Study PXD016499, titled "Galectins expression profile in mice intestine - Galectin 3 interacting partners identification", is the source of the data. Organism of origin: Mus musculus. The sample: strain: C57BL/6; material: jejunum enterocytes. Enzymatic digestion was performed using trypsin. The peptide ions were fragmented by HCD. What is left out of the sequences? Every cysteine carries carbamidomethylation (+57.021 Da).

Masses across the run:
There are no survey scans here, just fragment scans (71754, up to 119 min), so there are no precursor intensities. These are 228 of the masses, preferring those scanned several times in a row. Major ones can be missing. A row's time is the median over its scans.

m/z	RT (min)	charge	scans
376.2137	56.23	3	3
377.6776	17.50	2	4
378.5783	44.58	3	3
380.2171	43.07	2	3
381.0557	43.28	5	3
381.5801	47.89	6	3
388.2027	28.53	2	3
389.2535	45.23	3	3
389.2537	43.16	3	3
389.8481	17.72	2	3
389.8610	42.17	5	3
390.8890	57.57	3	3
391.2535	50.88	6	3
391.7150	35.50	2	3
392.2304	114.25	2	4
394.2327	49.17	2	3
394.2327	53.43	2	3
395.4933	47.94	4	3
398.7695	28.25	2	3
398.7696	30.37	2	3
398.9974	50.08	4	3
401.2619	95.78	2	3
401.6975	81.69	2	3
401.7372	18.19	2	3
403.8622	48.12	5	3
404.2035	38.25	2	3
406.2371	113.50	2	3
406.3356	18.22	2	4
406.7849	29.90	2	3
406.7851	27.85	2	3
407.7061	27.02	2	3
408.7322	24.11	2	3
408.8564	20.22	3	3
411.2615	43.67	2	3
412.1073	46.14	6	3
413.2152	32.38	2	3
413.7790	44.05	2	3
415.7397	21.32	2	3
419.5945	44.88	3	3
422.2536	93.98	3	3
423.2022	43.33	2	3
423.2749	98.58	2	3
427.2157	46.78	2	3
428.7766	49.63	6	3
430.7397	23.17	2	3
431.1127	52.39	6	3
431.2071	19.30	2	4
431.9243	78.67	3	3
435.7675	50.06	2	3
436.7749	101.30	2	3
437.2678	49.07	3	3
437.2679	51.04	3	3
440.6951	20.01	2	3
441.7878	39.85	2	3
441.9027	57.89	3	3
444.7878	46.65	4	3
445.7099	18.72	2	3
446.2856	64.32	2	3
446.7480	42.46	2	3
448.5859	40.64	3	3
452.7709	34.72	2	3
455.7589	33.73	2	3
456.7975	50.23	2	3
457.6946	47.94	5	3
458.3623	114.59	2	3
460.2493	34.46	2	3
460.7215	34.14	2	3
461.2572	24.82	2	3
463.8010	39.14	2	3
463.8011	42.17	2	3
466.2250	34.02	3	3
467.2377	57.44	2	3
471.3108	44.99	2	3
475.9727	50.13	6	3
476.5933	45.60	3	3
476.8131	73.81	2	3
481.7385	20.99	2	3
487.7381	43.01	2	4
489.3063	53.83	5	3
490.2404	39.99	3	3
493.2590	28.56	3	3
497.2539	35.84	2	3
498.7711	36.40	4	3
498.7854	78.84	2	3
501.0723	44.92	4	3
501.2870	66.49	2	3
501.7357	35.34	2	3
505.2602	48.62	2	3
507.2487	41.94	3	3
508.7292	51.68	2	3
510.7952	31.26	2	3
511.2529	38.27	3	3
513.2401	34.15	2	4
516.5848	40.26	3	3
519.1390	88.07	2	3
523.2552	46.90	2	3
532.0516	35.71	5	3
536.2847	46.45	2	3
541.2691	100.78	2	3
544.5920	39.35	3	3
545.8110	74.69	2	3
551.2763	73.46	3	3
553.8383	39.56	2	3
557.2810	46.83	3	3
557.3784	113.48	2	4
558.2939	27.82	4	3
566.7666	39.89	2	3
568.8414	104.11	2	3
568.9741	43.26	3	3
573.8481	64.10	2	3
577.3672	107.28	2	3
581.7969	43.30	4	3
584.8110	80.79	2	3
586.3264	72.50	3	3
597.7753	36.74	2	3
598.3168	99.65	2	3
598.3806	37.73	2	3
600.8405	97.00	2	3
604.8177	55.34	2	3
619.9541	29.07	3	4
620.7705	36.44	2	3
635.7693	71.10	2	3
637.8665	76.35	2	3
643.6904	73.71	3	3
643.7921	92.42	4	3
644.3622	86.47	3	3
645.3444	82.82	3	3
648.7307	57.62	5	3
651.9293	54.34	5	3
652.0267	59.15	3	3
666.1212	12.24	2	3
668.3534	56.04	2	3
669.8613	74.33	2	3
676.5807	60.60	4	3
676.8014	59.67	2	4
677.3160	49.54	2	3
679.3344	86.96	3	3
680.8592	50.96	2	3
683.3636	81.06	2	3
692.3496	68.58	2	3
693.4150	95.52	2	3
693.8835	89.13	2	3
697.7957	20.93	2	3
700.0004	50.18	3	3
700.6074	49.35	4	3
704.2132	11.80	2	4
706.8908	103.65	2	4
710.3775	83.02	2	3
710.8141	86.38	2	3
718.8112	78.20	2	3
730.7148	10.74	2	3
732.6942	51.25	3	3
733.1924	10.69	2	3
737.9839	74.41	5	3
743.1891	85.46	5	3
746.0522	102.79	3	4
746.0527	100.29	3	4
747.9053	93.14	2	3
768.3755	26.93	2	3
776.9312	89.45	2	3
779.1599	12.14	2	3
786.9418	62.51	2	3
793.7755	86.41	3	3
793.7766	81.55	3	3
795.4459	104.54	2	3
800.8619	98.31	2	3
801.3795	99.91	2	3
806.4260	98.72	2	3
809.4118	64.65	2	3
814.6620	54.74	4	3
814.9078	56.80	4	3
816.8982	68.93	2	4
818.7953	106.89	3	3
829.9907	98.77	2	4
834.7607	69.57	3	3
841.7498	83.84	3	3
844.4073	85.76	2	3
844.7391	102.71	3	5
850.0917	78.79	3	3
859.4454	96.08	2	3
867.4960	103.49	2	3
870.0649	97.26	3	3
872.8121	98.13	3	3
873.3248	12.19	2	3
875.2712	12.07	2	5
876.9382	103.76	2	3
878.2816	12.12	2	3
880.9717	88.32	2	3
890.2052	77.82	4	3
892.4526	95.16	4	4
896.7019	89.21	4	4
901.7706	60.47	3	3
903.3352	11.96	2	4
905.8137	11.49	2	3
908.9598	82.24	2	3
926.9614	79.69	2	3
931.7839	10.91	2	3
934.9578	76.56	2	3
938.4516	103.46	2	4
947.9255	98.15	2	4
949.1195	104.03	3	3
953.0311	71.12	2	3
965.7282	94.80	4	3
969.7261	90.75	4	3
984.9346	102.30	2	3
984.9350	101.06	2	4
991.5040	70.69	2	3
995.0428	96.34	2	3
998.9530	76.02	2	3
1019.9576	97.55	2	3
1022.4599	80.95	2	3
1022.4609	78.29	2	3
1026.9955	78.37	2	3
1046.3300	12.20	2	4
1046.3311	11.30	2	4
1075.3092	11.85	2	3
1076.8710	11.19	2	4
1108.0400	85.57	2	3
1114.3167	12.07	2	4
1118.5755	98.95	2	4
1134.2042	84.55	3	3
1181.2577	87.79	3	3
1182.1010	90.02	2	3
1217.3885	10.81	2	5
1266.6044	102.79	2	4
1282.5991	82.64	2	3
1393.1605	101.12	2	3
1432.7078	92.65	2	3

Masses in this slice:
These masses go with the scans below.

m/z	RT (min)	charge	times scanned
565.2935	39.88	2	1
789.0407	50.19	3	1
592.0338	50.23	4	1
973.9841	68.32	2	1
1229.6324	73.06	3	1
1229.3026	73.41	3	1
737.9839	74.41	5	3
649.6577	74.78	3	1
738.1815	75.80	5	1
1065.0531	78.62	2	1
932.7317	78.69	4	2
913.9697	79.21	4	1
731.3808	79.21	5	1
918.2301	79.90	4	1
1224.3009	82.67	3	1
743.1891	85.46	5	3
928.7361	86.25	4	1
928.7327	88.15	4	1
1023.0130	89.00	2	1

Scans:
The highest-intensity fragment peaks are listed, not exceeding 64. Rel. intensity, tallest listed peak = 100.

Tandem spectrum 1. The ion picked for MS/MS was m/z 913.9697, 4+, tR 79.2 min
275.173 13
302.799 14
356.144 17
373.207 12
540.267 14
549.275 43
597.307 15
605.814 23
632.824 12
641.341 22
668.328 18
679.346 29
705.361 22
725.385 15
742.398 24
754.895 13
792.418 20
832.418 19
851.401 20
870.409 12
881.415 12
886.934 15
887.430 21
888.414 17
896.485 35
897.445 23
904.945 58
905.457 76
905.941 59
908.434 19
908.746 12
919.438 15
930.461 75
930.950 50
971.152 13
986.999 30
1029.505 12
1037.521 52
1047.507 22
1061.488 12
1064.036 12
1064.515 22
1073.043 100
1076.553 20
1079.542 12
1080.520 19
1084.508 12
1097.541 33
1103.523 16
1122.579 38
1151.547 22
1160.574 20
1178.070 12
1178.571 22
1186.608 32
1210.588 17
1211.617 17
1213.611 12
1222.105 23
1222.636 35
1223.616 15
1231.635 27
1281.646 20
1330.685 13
Peaks accounted for: 679.346 [y6]; 792.418 [y7 +I]; 1076.553 [y10 +GNI]; 886.934 [y17(2+)]; 930.461 [y18(2+) +S]; 986.999 [y19(2+) +I]; 1037.521 [y20(2+) +T]; 1073.043 [y21(2+) +A]; 1122.579 [y22(2+) +V]; 1186.608 [y23(2+) +Q]; 1222.105 [y24(2+) +A]; 971.152 [y28(3+)]; 742.398 [b7]; 1097.541 [b10 +PEE]; 549.275 [b10(2+)]; 605.814 [b11(2+) +I]; 1281.646 [b12 +A]; 641.341 [b12(2+)]; 705.361 [b13(2+) +Q]; 754.895 [b14(2+) +V]; 1064.036 [y21-H2O(2+)]; 1064.515 [y21-NH3(2+)]; 1178.070 [y23-NH3(2+)]; 1213.611 [y24-NH3(2+)]; 725.385 [b7-NH3]; 1079.542 [b10-H2O]; 1080.520 [b10-NH3]; 540.267 [b10-H2O(2+)]; 597.307 [b11-NH3(2+)]; 632.824 [b12-NH3(2+)]; 832.418 [b16-NH3(2+)]; 1223.616 [b24-H2O(2+)]; 356.144 [int(PEE)]; 373.207 [int(ATIS)]; 887.430 [y17(2+)+i]; 1178.571 [y23-NH3(2+)+i]
Likeliest peptide: QSKPVTTPEEIAQVATISAN[Ammonia-loss]GDKDIGNIISDAMKK, probability 30% / QSKPVTTPEEIAQVATISANGDKDIGN[Ammonia-loss]IISDAMKK, probability 5%
Too few site-determining ions to place the modification firmly.

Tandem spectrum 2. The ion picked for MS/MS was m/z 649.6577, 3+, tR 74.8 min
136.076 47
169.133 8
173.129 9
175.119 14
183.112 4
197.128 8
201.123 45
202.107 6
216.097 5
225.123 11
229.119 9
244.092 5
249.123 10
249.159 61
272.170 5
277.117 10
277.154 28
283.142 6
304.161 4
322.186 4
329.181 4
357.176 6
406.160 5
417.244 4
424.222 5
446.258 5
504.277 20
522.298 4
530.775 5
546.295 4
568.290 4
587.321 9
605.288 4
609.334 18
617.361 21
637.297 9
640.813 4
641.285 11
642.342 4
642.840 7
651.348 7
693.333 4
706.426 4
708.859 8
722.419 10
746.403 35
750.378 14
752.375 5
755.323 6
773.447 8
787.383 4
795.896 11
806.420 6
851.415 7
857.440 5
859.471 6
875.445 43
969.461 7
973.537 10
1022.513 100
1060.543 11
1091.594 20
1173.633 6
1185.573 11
Peaks accounted for: 175.119 [y1 +R]; 322.186 [y2 +F]; 522.298 [y4 +SL]; 609.334 [y5 +S]; 722.419 [y6 +I]; 859.471 [y7 +H]; 708.859 [y12(2+)]; 752.375 [y13(2+) +S]; 795.896 [y14(2+) +S]; 229.119 [b2 +DL]; 357.176 [b3 +Q]; 642.840 [y11-H2O(2+)]; 787.383 [y14-NH3(2+)]; 851.415 [y15-NH3(2+)]; 755.323 [b7-H2O]; 201.123 [a2]; 329.181 [a3]
Likeliest peptide: DLQSSNQLSDHISSLFR, probability 98%
Probably co-isolated: LYFEELSLER, charge 2, m/z 649.84; its peaks: 277.154 [b2]; 304.161 [y2]; 417.244 [y3]; 424.222 [b3]; 504.277 [y4]; 617.361 [y5]; 746.403 [y6]; 875.445 [y7]; 1022.513 [y8]; 1185.573 [y9]

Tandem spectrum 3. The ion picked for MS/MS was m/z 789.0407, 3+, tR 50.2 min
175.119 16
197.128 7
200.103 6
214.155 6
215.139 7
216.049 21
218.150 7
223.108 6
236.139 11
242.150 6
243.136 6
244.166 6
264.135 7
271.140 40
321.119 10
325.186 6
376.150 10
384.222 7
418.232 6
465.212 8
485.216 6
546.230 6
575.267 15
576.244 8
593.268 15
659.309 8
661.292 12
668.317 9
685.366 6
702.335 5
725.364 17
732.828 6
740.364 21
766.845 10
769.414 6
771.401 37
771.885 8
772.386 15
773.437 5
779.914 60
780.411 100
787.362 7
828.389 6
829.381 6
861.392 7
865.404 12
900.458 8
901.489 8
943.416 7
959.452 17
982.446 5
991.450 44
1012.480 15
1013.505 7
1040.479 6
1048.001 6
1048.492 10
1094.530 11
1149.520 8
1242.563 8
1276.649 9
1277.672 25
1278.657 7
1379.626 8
Peaks accounted for: 828.389 [y6]; 943.416 [y7 +D]; 1242.563 [y10 +ADI]; 1379.626 [y11 +H]; 861.392 [y14(2+) +DVQ]; 991.450 [y16(2+) +PY]; 1048.001 [y17(2+) +L]; 271.140 [b3 +AAQ]; 384.222 [b4 +L]; 959.452 [y16-CH4SO(2+)]; 982.446 [y16-H2O(2+)]
Likeliest peptide: AAQLPYDVQHADIDYM[Oxidation]DQKK, probability 90%

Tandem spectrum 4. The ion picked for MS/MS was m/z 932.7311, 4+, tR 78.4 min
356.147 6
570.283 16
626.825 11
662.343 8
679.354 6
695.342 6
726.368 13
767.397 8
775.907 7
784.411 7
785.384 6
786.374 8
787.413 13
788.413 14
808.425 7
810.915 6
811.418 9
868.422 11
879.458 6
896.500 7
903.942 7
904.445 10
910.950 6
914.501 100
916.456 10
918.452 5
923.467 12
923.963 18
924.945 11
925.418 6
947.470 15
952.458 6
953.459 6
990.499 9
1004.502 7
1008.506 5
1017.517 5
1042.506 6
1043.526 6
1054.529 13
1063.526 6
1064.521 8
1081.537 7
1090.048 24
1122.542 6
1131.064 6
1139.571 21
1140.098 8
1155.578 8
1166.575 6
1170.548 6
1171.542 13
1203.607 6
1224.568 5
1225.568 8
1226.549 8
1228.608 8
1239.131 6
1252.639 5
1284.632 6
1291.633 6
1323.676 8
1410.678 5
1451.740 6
Peaks accounted for: 695.342 [y6]; 808.425 [y7 +I]; 810.915 [y15(2+)]; 784.411 [b7]; 1139.571 [b10 +PEE]; 570.283 [b10(2+)]; 1252.639 [b11 +I]; 626.825 [b11(2+)]; 1323.676 [b12 +A]; 662.343 [b12(2+)]; 1451.740 [b13 +Q]; 726.368 [b13(2+)]; 775.907 [b14(2+) +V]; 811.418 [b15(2+) +A]; 1054.529 [b20(2+)]; 879.458 [b25(3+)]; 767.397 [b7-NH3]; 1122.542 [b10-NH3]; 356.147 [int(PEE)]
Likeliest peptide: [Acetyl]-QSKPVTTPEEIAQVATISANGDKDIGNIISDAM[Oxidation]KK, probability 30%

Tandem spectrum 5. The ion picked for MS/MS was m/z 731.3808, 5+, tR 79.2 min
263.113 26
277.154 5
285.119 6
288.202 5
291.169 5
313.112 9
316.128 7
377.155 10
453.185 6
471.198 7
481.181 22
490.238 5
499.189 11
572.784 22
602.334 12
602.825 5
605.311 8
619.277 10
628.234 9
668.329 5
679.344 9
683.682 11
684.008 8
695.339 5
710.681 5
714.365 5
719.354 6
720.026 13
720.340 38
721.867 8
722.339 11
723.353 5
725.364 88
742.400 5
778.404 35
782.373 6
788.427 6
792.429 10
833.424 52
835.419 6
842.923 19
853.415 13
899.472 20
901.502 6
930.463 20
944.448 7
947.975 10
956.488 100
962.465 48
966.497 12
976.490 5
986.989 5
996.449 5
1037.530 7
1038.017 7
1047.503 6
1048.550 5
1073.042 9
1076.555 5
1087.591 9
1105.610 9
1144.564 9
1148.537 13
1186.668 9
Peaks accounted for: 679.344 [y6]; 792.429 [y7 +I]; 930.463 [y18(2+)]; 986.989 [y19(2+) +I]; 1037.530 [y20(2+) +T]; 1073.042 [y21(2+) +A]; 742.400 [b7]; 842.923 [y16-NH3(2+)]
Likeliest peptide: QSKPVTTPEEIAQVATISAN[Ammonia-loss]GDKDIGNIISDAMKK, probability 20% / QSKPVTTPEEIAQVATISANGDKDIGN[Ammonia-loss]IISDAMKK, probability 15%
Too few site-determining ions to place the modification firmly.

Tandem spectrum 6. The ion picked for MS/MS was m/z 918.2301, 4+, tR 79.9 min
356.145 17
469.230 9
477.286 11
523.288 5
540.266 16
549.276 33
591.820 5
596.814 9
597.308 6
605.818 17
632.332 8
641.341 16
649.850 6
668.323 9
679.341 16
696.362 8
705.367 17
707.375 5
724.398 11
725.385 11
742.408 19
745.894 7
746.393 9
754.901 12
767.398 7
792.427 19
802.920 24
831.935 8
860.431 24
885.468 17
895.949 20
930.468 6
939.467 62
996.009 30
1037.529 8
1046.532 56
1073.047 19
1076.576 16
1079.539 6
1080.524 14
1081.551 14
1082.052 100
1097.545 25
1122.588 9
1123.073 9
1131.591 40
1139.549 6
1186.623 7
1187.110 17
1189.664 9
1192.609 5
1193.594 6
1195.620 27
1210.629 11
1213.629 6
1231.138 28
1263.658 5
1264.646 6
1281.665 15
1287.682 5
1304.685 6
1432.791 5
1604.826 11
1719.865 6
Peaks accounted for: 477.286 [y4]; 679.341 [y6 +SD]; 792.427 [y7 +I]; 1076.576 [y10 +GNI]; 1189.664 [y11 +I]; 1304.685 [y12 +D]; 1432.791 [y13 +K]; 1604.826 [y15 +GD]; 802.920 [y15(2+)]; 597.308 [y17(3+) +AN]; 1081.551 [y21(2+)]; 742.408 [b7]; 1097.545 [b10 +PEE]; 549.276 [b10(2+)]; 1210.629 [b11 +I]; 605.818 [b11(2+)]; 1281.665 [b12 +A]; 641.341 [b12(2+)]; 705.367 [b13(2+) +Q]; 754.901 [b14(2+) +V]; 930.468 [y18-NH3(2+)]; 1037.529 [y20-NH3(2+)]; 1073.047 [y21-NH3(2+)]; 1122.588 [y22-NH3(2+)]; 523.288 [b5-NH3]; 724.398 [b7-H2O]; 725.385 [b7-NH3]; 1079.539 [b10-H2O]; 1080.524 [b10-NH3]; 540.266 [b10-H2O(2+)]; 1192.609 [b11-H2O]; 1193.594 [b11-NH3]; 596.814 [b11-H2O(2+)]; 1263.658 [b12-H2O]; 1264.646 [b12-NH3]; 632.332 [b12-H2O(2+)]; 696.362 [b13-H2O(2+)]; 745.894 [b14-H2O(2+)]; 746.393 [b14-NH3(2+)]; 831.935 [b16-H2O(2+)]; 356.145 [int(PEE)]; 469.230 [int(PEEI)]; 668.323 [int(PEEIAQ)]
Likeliest peptide: QSKPVTTPEEIAQVATISANGDKDIGNIISDAMKK, probability 90%

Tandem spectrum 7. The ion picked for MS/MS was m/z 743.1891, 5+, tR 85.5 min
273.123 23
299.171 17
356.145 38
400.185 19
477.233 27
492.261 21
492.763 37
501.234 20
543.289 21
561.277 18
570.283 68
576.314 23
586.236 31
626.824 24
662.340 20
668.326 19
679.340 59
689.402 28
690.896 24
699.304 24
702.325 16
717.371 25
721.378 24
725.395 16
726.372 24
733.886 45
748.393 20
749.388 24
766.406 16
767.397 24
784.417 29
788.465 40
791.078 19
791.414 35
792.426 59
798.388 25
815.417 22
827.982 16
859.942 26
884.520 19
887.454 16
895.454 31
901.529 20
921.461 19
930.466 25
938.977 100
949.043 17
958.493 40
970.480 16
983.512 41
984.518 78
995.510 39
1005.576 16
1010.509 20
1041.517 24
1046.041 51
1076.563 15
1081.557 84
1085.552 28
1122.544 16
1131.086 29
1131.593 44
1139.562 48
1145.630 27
Peaks accounted for: no assignments
Likeliest peptide: no confident match

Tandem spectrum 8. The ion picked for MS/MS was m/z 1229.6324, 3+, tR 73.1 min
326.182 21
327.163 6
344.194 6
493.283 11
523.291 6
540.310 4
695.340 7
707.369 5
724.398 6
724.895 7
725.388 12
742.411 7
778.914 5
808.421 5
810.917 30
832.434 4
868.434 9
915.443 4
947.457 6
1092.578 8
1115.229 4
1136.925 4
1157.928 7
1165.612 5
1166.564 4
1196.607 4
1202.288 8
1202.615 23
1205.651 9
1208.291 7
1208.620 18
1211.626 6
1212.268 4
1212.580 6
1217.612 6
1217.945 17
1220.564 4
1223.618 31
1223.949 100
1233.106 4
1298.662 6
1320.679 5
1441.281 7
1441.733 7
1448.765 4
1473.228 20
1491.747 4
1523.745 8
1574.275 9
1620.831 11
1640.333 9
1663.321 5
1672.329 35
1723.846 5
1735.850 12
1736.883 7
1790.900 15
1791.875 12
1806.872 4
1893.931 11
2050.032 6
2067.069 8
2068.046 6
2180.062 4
Peaks accounted for: 493.283 [y4]; 695.340 [y6 +SD]; 808.421 [y7 +I]; 1092.578 [y10 +GNI]; 1205.651 [y11 +I]; 1320.679 [y12 +D]; 1448.765 [y13 +K]; 724.895 [y13(2+)]; 1620.831 [y15 +GD]; 810.917 [y15(2+)]; 1735.850 [y16 +N[Deamidated]]; 868.434 [y16(2+)]; 1806.872 [y17 +A]; 1893.931 [y18 +S]; 947.457 [y18(2+)]; 1473.228 [y28(2+)]; 1523.745 [y29(2+) +T]; 1574.275 [y30(2+) +T]; 1672.329 [y32(2+) +PV]; 1115.229 [y32(3+)]; 1157.928 [y33(3+) +K]; 344.194 [b3 +QSK]; 540.310 [b5 +PV]; 742.411 [b7 +TT]; 2067.069 [b20]; 778.914 [y15-CH4SO(2+)]; 1663.321 [y32-H2O(2+)]; 326.182 [b3-H2O]; 327.163 [b3-NH3]; 523.291 [b5-NH3]; 724.398 [b7-H2O]; 725.388 [b7-NH3]; 1491.747 [b14-NH3]; 832.434 [b16-NH3(2+)]; 2050.032 [b20-NH3]; 1233.106 [b24-NH3(2+)]; 1208.291 [precursor-CH4SO(3+)]; 1223.618 [precursor-H2O(3+)]; 1223.949 [precursor-NH3(3+)]; 1208.620 [precursor-CH4SO(3+)+i]
Likeliest peptide: QSKPVTTPEEIAQVATISAN[Deamidated]GDKDIGNIISDAM[Oxidation]KK, probability 90%

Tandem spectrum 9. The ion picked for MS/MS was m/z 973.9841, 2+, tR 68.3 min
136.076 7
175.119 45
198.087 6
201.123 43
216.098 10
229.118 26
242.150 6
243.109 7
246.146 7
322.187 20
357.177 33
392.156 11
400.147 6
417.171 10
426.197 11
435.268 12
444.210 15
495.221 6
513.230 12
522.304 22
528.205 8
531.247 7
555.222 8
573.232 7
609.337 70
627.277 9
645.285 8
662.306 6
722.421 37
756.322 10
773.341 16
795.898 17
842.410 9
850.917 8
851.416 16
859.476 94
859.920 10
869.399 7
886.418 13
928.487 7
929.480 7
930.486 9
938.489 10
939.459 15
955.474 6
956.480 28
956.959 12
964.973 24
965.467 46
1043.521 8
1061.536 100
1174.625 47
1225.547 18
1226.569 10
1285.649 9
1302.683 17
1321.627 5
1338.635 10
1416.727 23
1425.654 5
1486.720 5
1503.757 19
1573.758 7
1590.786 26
Same neutral mass as scan 2, at another charge, but 6 min earlier. Shared peaks include scan 2's b3, y1, y2, y4, y5, y6, y7 and y14(2+).
Peaks accounted for: 175.119 [y1 +R]; 322.187 [y2 +F]; 435.268 [y3 +L]; 522.304 [y4 +S]; 609.337 [y5 +S]; 722.421 [y6 +I]; 859.476 [y7 +H]; 1061.536 [y9 +SD]; 1174.625 [y10 +L]; 1302.683 [y11 +Q]; 1416.727 [y12 +N]; 1503.757 [y13 +S]; 1590.786 [y14 +S]; 795.898 [y14(2+)]; 859.920 [y15(2+) +Q]; 229.118 [b2 +DL]; 357.177 [b3 +Q]; 444.210 [b4 +S]; 531.247 [b5 +S]; 645.285 [b6 +N]; 773.341 [b7 +Q]; 886.418 [b8 +L]; 1225.547 [b11 +SDH]; 1338.635 [b12 +I]; 1425.654 [b13 +S]; 1043.521 [y9-H2O]; 1285.649 [y11-NH3]; 1486.720 [y13-NH3]; 1573.758 [y14-NH3]; 850.917 [y15-H2O(2+)]; 851.416 [y15-NH3(2+)]; 426.197 [b4-H2O]; 513.230 [b5-H2O]; 627.277 [b6-H2O]; 756.322 [b7-NH3]; 869.399 [b8-NH3]; 201.123 [a2]; 964.973 [precursor-H2O(2+)]; 965.467 [precursor-NH3(2+)]; 198.087 [int(QS-H2O)]; 216.098 [int(QS)]; 242.150 [int(LQ)]; 243.109 [int(NQ)]; 417.171 [int(QSSN)]
Likeliest peptide: DLQSSNQLSDHISSLFR, probability 99%

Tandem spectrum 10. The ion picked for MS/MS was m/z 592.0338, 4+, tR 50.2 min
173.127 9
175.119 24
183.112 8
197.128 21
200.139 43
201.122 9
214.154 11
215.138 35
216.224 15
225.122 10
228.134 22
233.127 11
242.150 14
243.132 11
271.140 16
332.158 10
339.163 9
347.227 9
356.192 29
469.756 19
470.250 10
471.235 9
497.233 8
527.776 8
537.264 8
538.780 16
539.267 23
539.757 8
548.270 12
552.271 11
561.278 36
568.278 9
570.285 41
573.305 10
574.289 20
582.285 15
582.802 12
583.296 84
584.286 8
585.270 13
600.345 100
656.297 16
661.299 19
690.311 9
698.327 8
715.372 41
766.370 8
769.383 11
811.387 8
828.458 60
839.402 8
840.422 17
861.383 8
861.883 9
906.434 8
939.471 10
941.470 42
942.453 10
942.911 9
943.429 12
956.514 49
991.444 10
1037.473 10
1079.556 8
Same neutral mass as scan 3, at another charge and at about the same time. The peaks in common include scan 3's b3, y7, y14(2+) and y16(2+).
Peaks accounted for: 943.429 [y7]; 690.311 [y11(2+)]; 861.383 [y14(2+) +DVQ]; 942.911 [y15(2+) +Y]; 991.444 [y16(2+) +P]; 661.299 [y16(3+)]; 271.140 [b3 +AAQ]; 769.383 [b14(2+)]; 840.422 [b8-H2O]; 861.883 [y14(2+)+i]
Likeliest peptide: AAQLPYDVQHADIDYM[Oxidation]DQKK, probability 90%

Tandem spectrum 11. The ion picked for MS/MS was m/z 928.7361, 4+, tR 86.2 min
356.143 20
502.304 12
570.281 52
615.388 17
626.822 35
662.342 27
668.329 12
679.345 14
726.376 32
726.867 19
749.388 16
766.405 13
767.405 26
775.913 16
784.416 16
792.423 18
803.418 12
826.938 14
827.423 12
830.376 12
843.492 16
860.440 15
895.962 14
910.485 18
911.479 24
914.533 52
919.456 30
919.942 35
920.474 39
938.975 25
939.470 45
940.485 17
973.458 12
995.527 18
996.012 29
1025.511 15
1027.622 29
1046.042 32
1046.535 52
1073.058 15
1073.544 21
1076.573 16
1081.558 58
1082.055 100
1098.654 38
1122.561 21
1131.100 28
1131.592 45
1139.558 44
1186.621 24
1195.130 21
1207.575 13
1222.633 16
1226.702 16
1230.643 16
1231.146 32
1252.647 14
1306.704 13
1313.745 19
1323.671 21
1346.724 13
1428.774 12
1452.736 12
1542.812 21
Peaks accounted for: no assignments
Likeliest peptide: no reliable match

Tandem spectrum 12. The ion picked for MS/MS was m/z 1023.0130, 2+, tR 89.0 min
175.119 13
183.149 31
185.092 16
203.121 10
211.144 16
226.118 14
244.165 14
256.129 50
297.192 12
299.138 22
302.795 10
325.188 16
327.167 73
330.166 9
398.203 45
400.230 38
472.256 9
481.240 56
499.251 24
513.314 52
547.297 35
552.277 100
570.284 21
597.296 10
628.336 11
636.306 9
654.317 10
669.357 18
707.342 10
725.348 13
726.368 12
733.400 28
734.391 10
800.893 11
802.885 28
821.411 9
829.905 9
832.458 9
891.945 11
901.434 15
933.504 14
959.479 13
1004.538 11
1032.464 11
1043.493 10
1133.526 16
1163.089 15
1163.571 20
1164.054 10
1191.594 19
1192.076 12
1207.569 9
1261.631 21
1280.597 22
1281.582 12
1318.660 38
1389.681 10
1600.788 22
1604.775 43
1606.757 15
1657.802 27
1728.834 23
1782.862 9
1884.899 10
Peaks accounted for: 175.119 [y1 +R]; 513.314 [y4 +PQI]; 628.336 [y5 +D]; 901.434 [y8 +GTD]; 1032.464 [y9 +M]; 1133.526 [y10 +T]; 1280.597 [y11 +F]; 1604.775 [y15]; 802.885 [y15(2+)]; 725.348 [y6-H2O]; 203.121 [a2]
Likeliest peptide: MVPIPAGVFTMGTDDPQIR, probability 90%

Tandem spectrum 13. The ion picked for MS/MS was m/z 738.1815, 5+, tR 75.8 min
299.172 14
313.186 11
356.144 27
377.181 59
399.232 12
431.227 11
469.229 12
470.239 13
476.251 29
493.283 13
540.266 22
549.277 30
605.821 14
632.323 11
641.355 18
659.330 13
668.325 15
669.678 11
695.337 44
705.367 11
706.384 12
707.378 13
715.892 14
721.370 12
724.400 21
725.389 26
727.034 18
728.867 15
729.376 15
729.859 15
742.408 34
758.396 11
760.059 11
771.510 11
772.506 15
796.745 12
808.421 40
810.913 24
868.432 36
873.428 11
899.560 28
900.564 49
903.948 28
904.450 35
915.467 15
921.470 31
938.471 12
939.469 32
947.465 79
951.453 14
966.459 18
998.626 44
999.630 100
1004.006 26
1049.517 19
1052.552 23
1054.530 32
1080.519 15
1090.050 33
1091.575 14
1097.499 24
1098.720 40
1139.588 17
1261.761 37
Same neutral mass as scan 8, at another charge, but 3 min later. Shared peaks include that scan's b7, y4, y6, y7, y15(2+), y16(2+) and y18(2+).
Peaks accounted for: 493.283 [y4]; 695.337 [y6 +SD]; 808.421 [y7 +I]; 810.913 [y15(2+)]; 868.432 [y16(2+) +N[Deamidated]]; 903.948 [y17(2+) +A]; 947.465 [y18(2+) +S]; 1004.006 [y19(2+) +I]; 669.678 [y19(3+)]; 1054.530 [y20(2+) +T]; 1090.050 [y21(2+) +A]; 727.034 [y21(3+)]; 1139.588 [y22(2+) +V]; 760.059 [y22(3+)]; 641.355 [b6]; 742.408 [b7 +T]; 549.277 [b10(2+) +PEE]; 605.821 [b11(2+) +I]; 705.367 [b13(2+) +AQ]; 476.251 [y4-NH3]; 715.892 [y13-H2O(2+)]; 915.467 [y18-CH4SO(2+)]; 938.471 [y18-H2O(2+)]; 724.400 [b7-H2O]; 725.389 [b7-NH3]; 1080.519 [b10-NH3]; 540.266 [b10-H2O(2+)]; 299.172 [int(AQV)]; 313.186 [int(SKP)]; 356.144 [int(PEE)]; 469.229 [int(PEEI)]; 668.325 [int(PEEIAQ)]; 904.450 [y17(2+)+i]
Likeliest peptide: QSKPVTTPEEIAQVATISAN[Deamidated]GDKDIGNIISDAM[Oxidation]KK, probability 85%

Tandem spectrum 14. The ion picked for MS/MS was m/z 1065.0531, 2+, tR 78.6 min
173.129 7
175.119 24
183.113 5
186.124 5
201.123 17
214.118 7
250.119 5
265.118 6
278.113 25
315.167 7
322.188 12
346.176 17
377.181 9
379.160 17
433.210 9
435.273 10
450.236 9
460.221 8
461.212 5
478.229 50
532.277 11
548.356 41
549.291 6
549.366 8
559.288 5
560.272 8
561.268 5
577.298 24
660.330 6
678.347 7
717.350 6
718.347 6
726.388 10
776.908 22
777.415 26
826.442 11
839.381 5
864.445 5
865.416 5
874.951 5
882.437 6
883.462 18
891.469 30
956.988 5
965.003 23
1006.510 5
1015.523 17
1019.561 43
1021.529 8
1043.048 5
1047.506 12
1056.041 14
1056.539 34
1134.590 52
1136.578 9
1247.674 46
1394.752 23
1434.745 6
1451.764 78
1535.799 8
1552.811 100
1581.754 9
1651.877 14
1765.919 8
Peaks accounted for: 175.119 [y1 +R]; 322.188 [y2 +F]; 435.273 [y3 +L]; 548.356 [y4 +L]; 891.469 [y7 +NND]; 1019.561 [y8 +K]; 1134.590 [y9 +D]; 1247.674 [y10 +I]; 1394.752 [y11 +F]; 1451.764 [y12 +G]; 726.388 [y12(2+)]; 1552.811 [y13 +T]; 776.908 [y13(2+)]; 1651.877 [y14 +V]; 826.442 [y14(2+)]; 1765.919 [y15 +N]; 883.462 [y15(2+)]; 965.003 [y16(2+) +Y]; 1015.523 [y17(2+) +T]; 201.123 [b2 +VT]; 478.229 [b4 +YN]; 577.298 [b5 +V]; 678.347 [b6 +T]; 882.437 [b8 +GF]; 1581.754 [b14]; 1434.745 [y12-NH3]; 1535.799 [y13-NH3]; 874.951 [y15-NH3(2+)]; 1006.510 [y17-H2O(2+)]; 183.113 [b2-H2O]; 346.176 [b3-H2O]; 460.221 [b4-H2O]; 559.288 [b5-H2O]; 560.272 [b5-NH3]; 660.330 [b6-H2O]; 717.350 [b7-H2O]; 718.347 [b7-NH3]; 865.416 [b8-NH3]; 173.129 [a2]; 450.236 [a4]; 1056.041 [precursor-H2O(2+)]; 1056.539 [precursor-NH3(2+)]; 186.124 [int(NV-CO)]; 214.118 [int(NV)]; 250.119 [int(YN-CO)]; 265.118 [int(TY)]; 278.113 [int(YN)]; 315.167 [int(NVT)]; 377.181 [int(YNV)]; 379.160 [int(TYN)]; 433.210 [int(GFID)]; 777.415 [y13(2+)+i]
Likeliest peptide: VTYNVTGFIDKNNDLLFR, probability 99%

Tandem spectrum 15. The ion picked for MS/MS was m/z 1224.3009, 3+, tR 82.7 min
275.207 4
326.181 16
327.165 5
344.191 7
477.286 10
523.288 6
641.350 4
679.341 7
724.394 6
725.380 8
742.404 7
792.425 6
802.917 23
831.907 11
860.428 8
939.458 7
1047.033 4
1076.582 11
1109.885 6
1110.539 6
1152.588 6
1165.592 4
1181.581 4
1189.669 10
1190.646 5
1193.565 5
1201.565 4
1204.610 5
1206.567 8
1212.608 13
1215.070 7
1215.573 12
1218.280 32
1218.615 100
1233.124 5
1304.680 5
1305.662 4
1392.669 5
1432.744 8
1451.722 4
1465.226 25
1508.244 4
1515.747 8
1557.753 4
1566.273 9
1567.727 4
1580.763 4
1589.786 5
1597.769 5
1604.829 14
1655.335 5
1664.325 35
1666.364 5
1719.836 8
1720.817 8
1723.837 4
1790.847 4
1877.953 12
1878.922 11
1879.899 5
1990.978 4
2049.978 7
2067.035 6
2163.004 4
Relative to scan 6, the neutral mass is about 0.99 Da heavier. Shared peaks include scan 6's y4, y6, y7, y10, y11, y12, y15 and y15(2+).
Peaks accounted for: 275.207 [y2 +KK]; 477.286 [y4 +AM]; 679.341 [y6 +SD]; 792.425 [y7 +I]; 1076.582 [y10 +GNI]; 1189.669 [y11 +I]; 1304.680 [y12 +D]; 1604.829 [y15 +GDK]; 802.917 [y15(2+)]; 1719.836 [y16 +N[Deamidated]]; 860.428 [y16(2+)]; 1877.953 [y18 +SA]; 939.458 [y18(2+)]; 1990.978 [y19 +I]; 1465.226 [y28(2+)]; 1515.747 [y29(2+) +T]; 1566.273 [y30(2+) +T]; 1664.325 [y32(2+) +PV]; 344.191 [b3 +QSK]; 641.350 [b6 +PVT]; 742.404 [b7 +T]; 2067.035 [b20]; 1597.769 [b31(2+)]; 1557.753 [y30-NH3(2+)]; 1655.335 [y32-H2O(2+)]; 326.181 [b3-H2O]; 327.165 [b3-NH3]; 523.288 [b5-NH3]; 724.394 [b7-H2O]; 725.380 [b7-NH3]; 1392.669 [b13-NH3]; 1233.124 [b24-NH3(2+)]; 1218.280 [precursor-H2O(3+)]; 1218.615 [precursor-NH3(3+)]
Likeliest peptide: QSKPVTTPEEIAQVATISAN[Deamidated]GDKDIGNIISDAMKK, probability 90%

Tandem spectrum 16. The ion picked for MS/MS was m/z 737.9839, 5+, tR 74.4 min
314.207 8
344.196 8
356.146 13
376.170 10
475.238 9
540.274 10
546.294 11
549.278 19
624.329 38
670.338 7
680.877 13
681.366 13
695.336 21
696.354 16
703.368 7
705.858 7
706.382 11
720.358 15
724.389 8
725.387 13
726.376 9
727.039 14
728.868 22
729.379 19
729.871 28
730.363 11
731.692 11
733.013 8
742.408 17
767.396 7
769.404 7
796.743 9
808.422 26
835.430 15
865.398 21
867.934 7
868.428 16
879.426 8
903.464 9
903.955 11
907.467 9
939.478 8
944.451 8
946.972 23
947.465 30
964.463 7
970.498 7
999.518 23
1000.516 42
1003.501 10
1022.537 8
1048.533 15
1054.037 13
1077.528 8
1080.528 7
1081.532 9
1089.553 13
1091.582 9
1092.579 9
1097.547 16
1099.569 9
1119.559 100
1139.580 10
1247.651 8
Compared with scan 13, this peptide measures about 0.99 Da lighter. Recurring here: that scan's b7, b10(2+), y6 and y7. Moved by the same mass, divided by the ion's charge: scan 13's y16(2+) to 867.934, y17(2+) to 903.464, y18(2+) to 946.972, y19(2+) to 1003.501, y20(2+) to 1054.037.
Peaks accounted for: 695.336 [y6]; 808.422 [y7 +I]; 1092.579 [y10 +GNI]; 867.934 [y16(2+)]; 903.464 [y17(2+) +A]; 946.972 [y18(2+) +S]; 1003.501 [y19(2+) +I]; 1054.037 [y20(2+) +T]; 1089.553 [y21(2+) +A]; 344.196 [b3 +QSK]; 742.408 [b7]; 1097.547 [b10 +PEE]; 549.278 [b10(2+)]; 1119.559 [b22(2+)]; 624.329 [b6-NH3]; 724.389 [b7-H2O]; 725.387 [b7-NH3]; 1080.528 [b10-NH3]; 540.274 [b10-H2O(2+)]; 696.354 [b13-H2O(2+)]; 314.207 [int(IIS)]; 356.146 [int(PEE)]; 1081.532 [b10-NH3+i]
Likeliest peptide: QSKPVTTPEEIAQVATISANGDKDIGNIISDAM[Oxidation]KK, probability 90%

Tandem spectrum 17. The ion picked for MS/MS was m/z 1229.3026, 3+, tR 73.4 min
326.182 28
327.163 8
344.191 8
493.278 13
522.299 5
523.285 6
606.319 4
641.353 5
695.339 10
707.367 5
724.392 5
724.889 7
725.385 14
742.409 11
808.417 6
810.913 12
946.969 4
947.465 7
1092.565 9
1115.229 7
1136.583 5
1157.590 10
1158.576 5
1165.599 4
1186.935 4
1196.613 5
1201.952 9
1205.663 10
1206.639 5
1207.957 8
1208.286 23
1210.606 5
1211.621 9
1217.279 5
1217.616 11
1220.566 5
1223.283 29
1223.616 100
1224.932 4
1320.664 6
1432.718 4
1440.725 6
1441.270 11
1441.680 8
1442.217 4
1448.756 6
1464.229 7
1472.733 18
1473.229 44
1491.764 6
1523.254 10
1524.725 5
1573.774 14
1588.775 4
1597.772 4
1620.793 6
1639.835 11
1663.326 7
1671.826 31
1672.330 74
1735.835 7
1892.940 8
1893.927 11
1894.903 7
Same neutral mass as scan 16, in a different charge state. Shared peaks include scan 16's b3, b7, y6, y7, y10 and y18(2+).
Peaks accounted for: 493.278 [y4]; 695.339 [y6 +SD]; 808.417 [y7 +I]; 1092.565 [y10 +GNI]; 1205.663 [y11 +I]; 1320.664 [y12 +D]; 1448.756 [y13 +K]; 724.889 [y13(2+)]; 1620.793 [y15 +GD]; 810.913 [y15(2+)]; 1892.940 [y18 +SAN]; 946.969 [y18(2+)]; 1472.733 [y28(2+)]; 1523.254 [y29(2+) +T]; 1573.774 [y30(2+) +T]; 1671.826 [y32(2+) +PV]; 344.191 [b3 +QSK]; 641.353 [b6 +PVT]; 742.409 [b7 +T]; 1210.606 [b11]; 1464.229 [y28-NH3(2+)]; 1663.326 [y32-NH3(2+)]; 326.182 [b3-H2O]; 327.163 [b3-NH3]; 522.299 [b5-H2O]; 523.285 [b5-NH3]; 724.392 [b7-H2O]; 725.385 [b7-NH3]; 1491.764 [b14-NH3]; 1588.775 [b31-NH3(2+)]; 1207.957 [precursor-CH4SO(3+)]; 1223.283 [precursor-H2O(3+)]; 1223.616 [precursor-NH3(3+)]; 947.465 [y18(2+)+i]; 1208.286 [precursor-CH4SO(3+)+i]; 1473.229 [y28(2+)+i]; 1672.330 [y32(2+)+i]
Likeliest peptide: QSKPVTTPEEIAQVATISANGDKDIGNIISDAM[Oxidation]KK, probability 90%

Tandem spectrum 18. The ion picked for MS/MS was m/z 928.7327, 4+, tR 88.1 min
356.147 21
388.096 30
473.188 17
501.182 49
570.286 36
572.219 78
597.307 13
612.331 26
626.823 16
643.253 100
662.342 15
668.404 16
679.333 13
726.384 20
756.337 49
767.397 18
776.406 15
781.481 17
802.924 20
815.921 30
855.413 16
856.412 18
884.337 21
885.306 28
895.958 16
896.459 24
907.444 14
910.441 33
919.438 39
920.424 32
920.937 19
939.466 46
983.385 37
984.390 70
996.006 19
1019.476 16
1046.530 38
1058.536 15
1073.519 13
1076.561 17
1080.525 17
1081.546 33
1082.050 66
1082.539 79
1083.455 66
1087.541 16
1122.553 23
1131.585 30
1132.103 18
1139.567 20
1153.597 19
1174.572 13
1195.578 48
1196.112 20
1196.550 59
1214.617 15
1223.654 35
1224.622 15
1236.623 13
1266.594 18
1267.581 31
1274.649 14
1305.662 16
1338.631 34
Peaks accounted for: no assignments
Likeliest peptide: no peptide assigned

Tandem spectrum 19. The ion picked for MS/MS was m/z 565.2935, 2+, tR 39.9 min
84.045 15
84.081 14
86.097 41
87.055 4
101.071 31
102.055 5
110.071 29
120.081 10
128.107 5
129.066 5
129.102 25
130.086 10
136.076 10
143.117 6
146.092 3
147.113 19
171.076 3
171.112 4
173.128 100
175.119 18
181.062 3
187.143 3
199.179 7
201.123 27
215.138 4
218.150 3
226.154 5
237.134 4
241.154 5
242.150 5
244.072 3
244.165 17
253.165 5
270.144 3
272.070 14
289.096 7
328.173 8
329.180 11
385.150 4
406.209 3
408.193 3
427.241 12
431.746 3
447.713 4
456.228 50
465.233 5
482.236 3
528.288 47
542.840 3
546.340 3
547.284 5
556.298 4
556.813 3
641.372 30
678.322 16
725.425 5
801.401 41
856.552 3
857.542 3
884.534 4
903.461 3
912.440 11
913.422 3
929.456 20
Peaks accounted for: 175.119 [y1 +R]; 328.173 [y2 +H[Oxidation]]; 427.241 [y3 +V]; 528.288 [y4 +T]; 641.372 [y5 +L]; 801.401 [y6 +C]; 929.456 [y7 +Q]; 465.233 [y7(2+)]; 201.123 [b2 +SI]; 329.180 [b3 +Q]; 912.440 [y7-NH3]; 456.228 [y7-H2O(2+)]; 173.128 [a2]; 187.143 [int(LT-CO)]; 215.138 [int(LT)]; 242.150 [int(IQ)]; 289.096 [int(QC)]; 84.045 [imm Q-NH3]; 86.097 [imm L/I]; 101.071 [imm Q]; 110.071 [imm H]
Likeliest peptide: SIQCLTVH[Oxidation]R, probability 90%

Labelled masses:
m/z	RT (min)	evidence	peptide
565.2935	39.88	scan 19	SIQCLTVH[Oxidation]R
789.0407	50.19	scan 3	AAQLPYDVQHADIDYM[Oxidation]DQKK
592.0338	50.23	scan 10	AAQLPYDVQHADIDYM[Oxidation]DQKK
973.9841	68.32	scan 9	DLQSSNQLSDHISSLFR
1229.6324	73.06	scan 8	QSKPVTTPEEIAQVATISAN[Deamidated]GDKDIGNIISDAM[Oxidation]KK
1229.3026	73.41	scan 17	QSKPVTTPEEIAQVATISANGDKDIGNIISDAM[Oxidation]KK
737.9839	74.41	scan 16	QSKPVTTPEEIAQVATISANGDKDIGNIISDAM[Oxidation]KK
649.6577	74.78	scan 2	DLQSSNQLSDHISSLFR
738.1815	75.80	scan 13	QSKPVTTPEEIAQVATISAN[Deamidated]GDKDIGNIISDAM[Oxidation]KK
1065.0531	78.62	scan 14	VTYNVTGFIDKNNDLLFR
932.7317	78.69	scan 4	[Acetyl]-QSKPVTTPEEIAQVATISANGDKDIGNIISDAM[Oxidation]KK (only a guess)
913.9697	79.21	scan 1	QSKPVTTPEEIAQVATISAN[Ammonia-loss]GDKDIGNIISDAMKK (only a guess)
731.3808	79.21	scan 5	QSKPVTTPEEIAQVATISAN[Ammonia-loss]GDKDIGNIISDAMKK (only a guess)
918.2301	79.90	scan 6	QSKPVTTPEEIAQVATISANGDKDIGNIISDAMKK
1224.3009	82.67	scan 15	QSKPVTTPEEIAQVATISAN[Deamidated]GDKDIGNIISDAMKK
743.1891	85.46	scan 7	not assigned
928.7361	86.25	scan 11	not assigned
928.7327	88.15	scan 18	not assigned
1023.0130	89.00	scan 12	MVPIPAGVFTMGTDDPQIR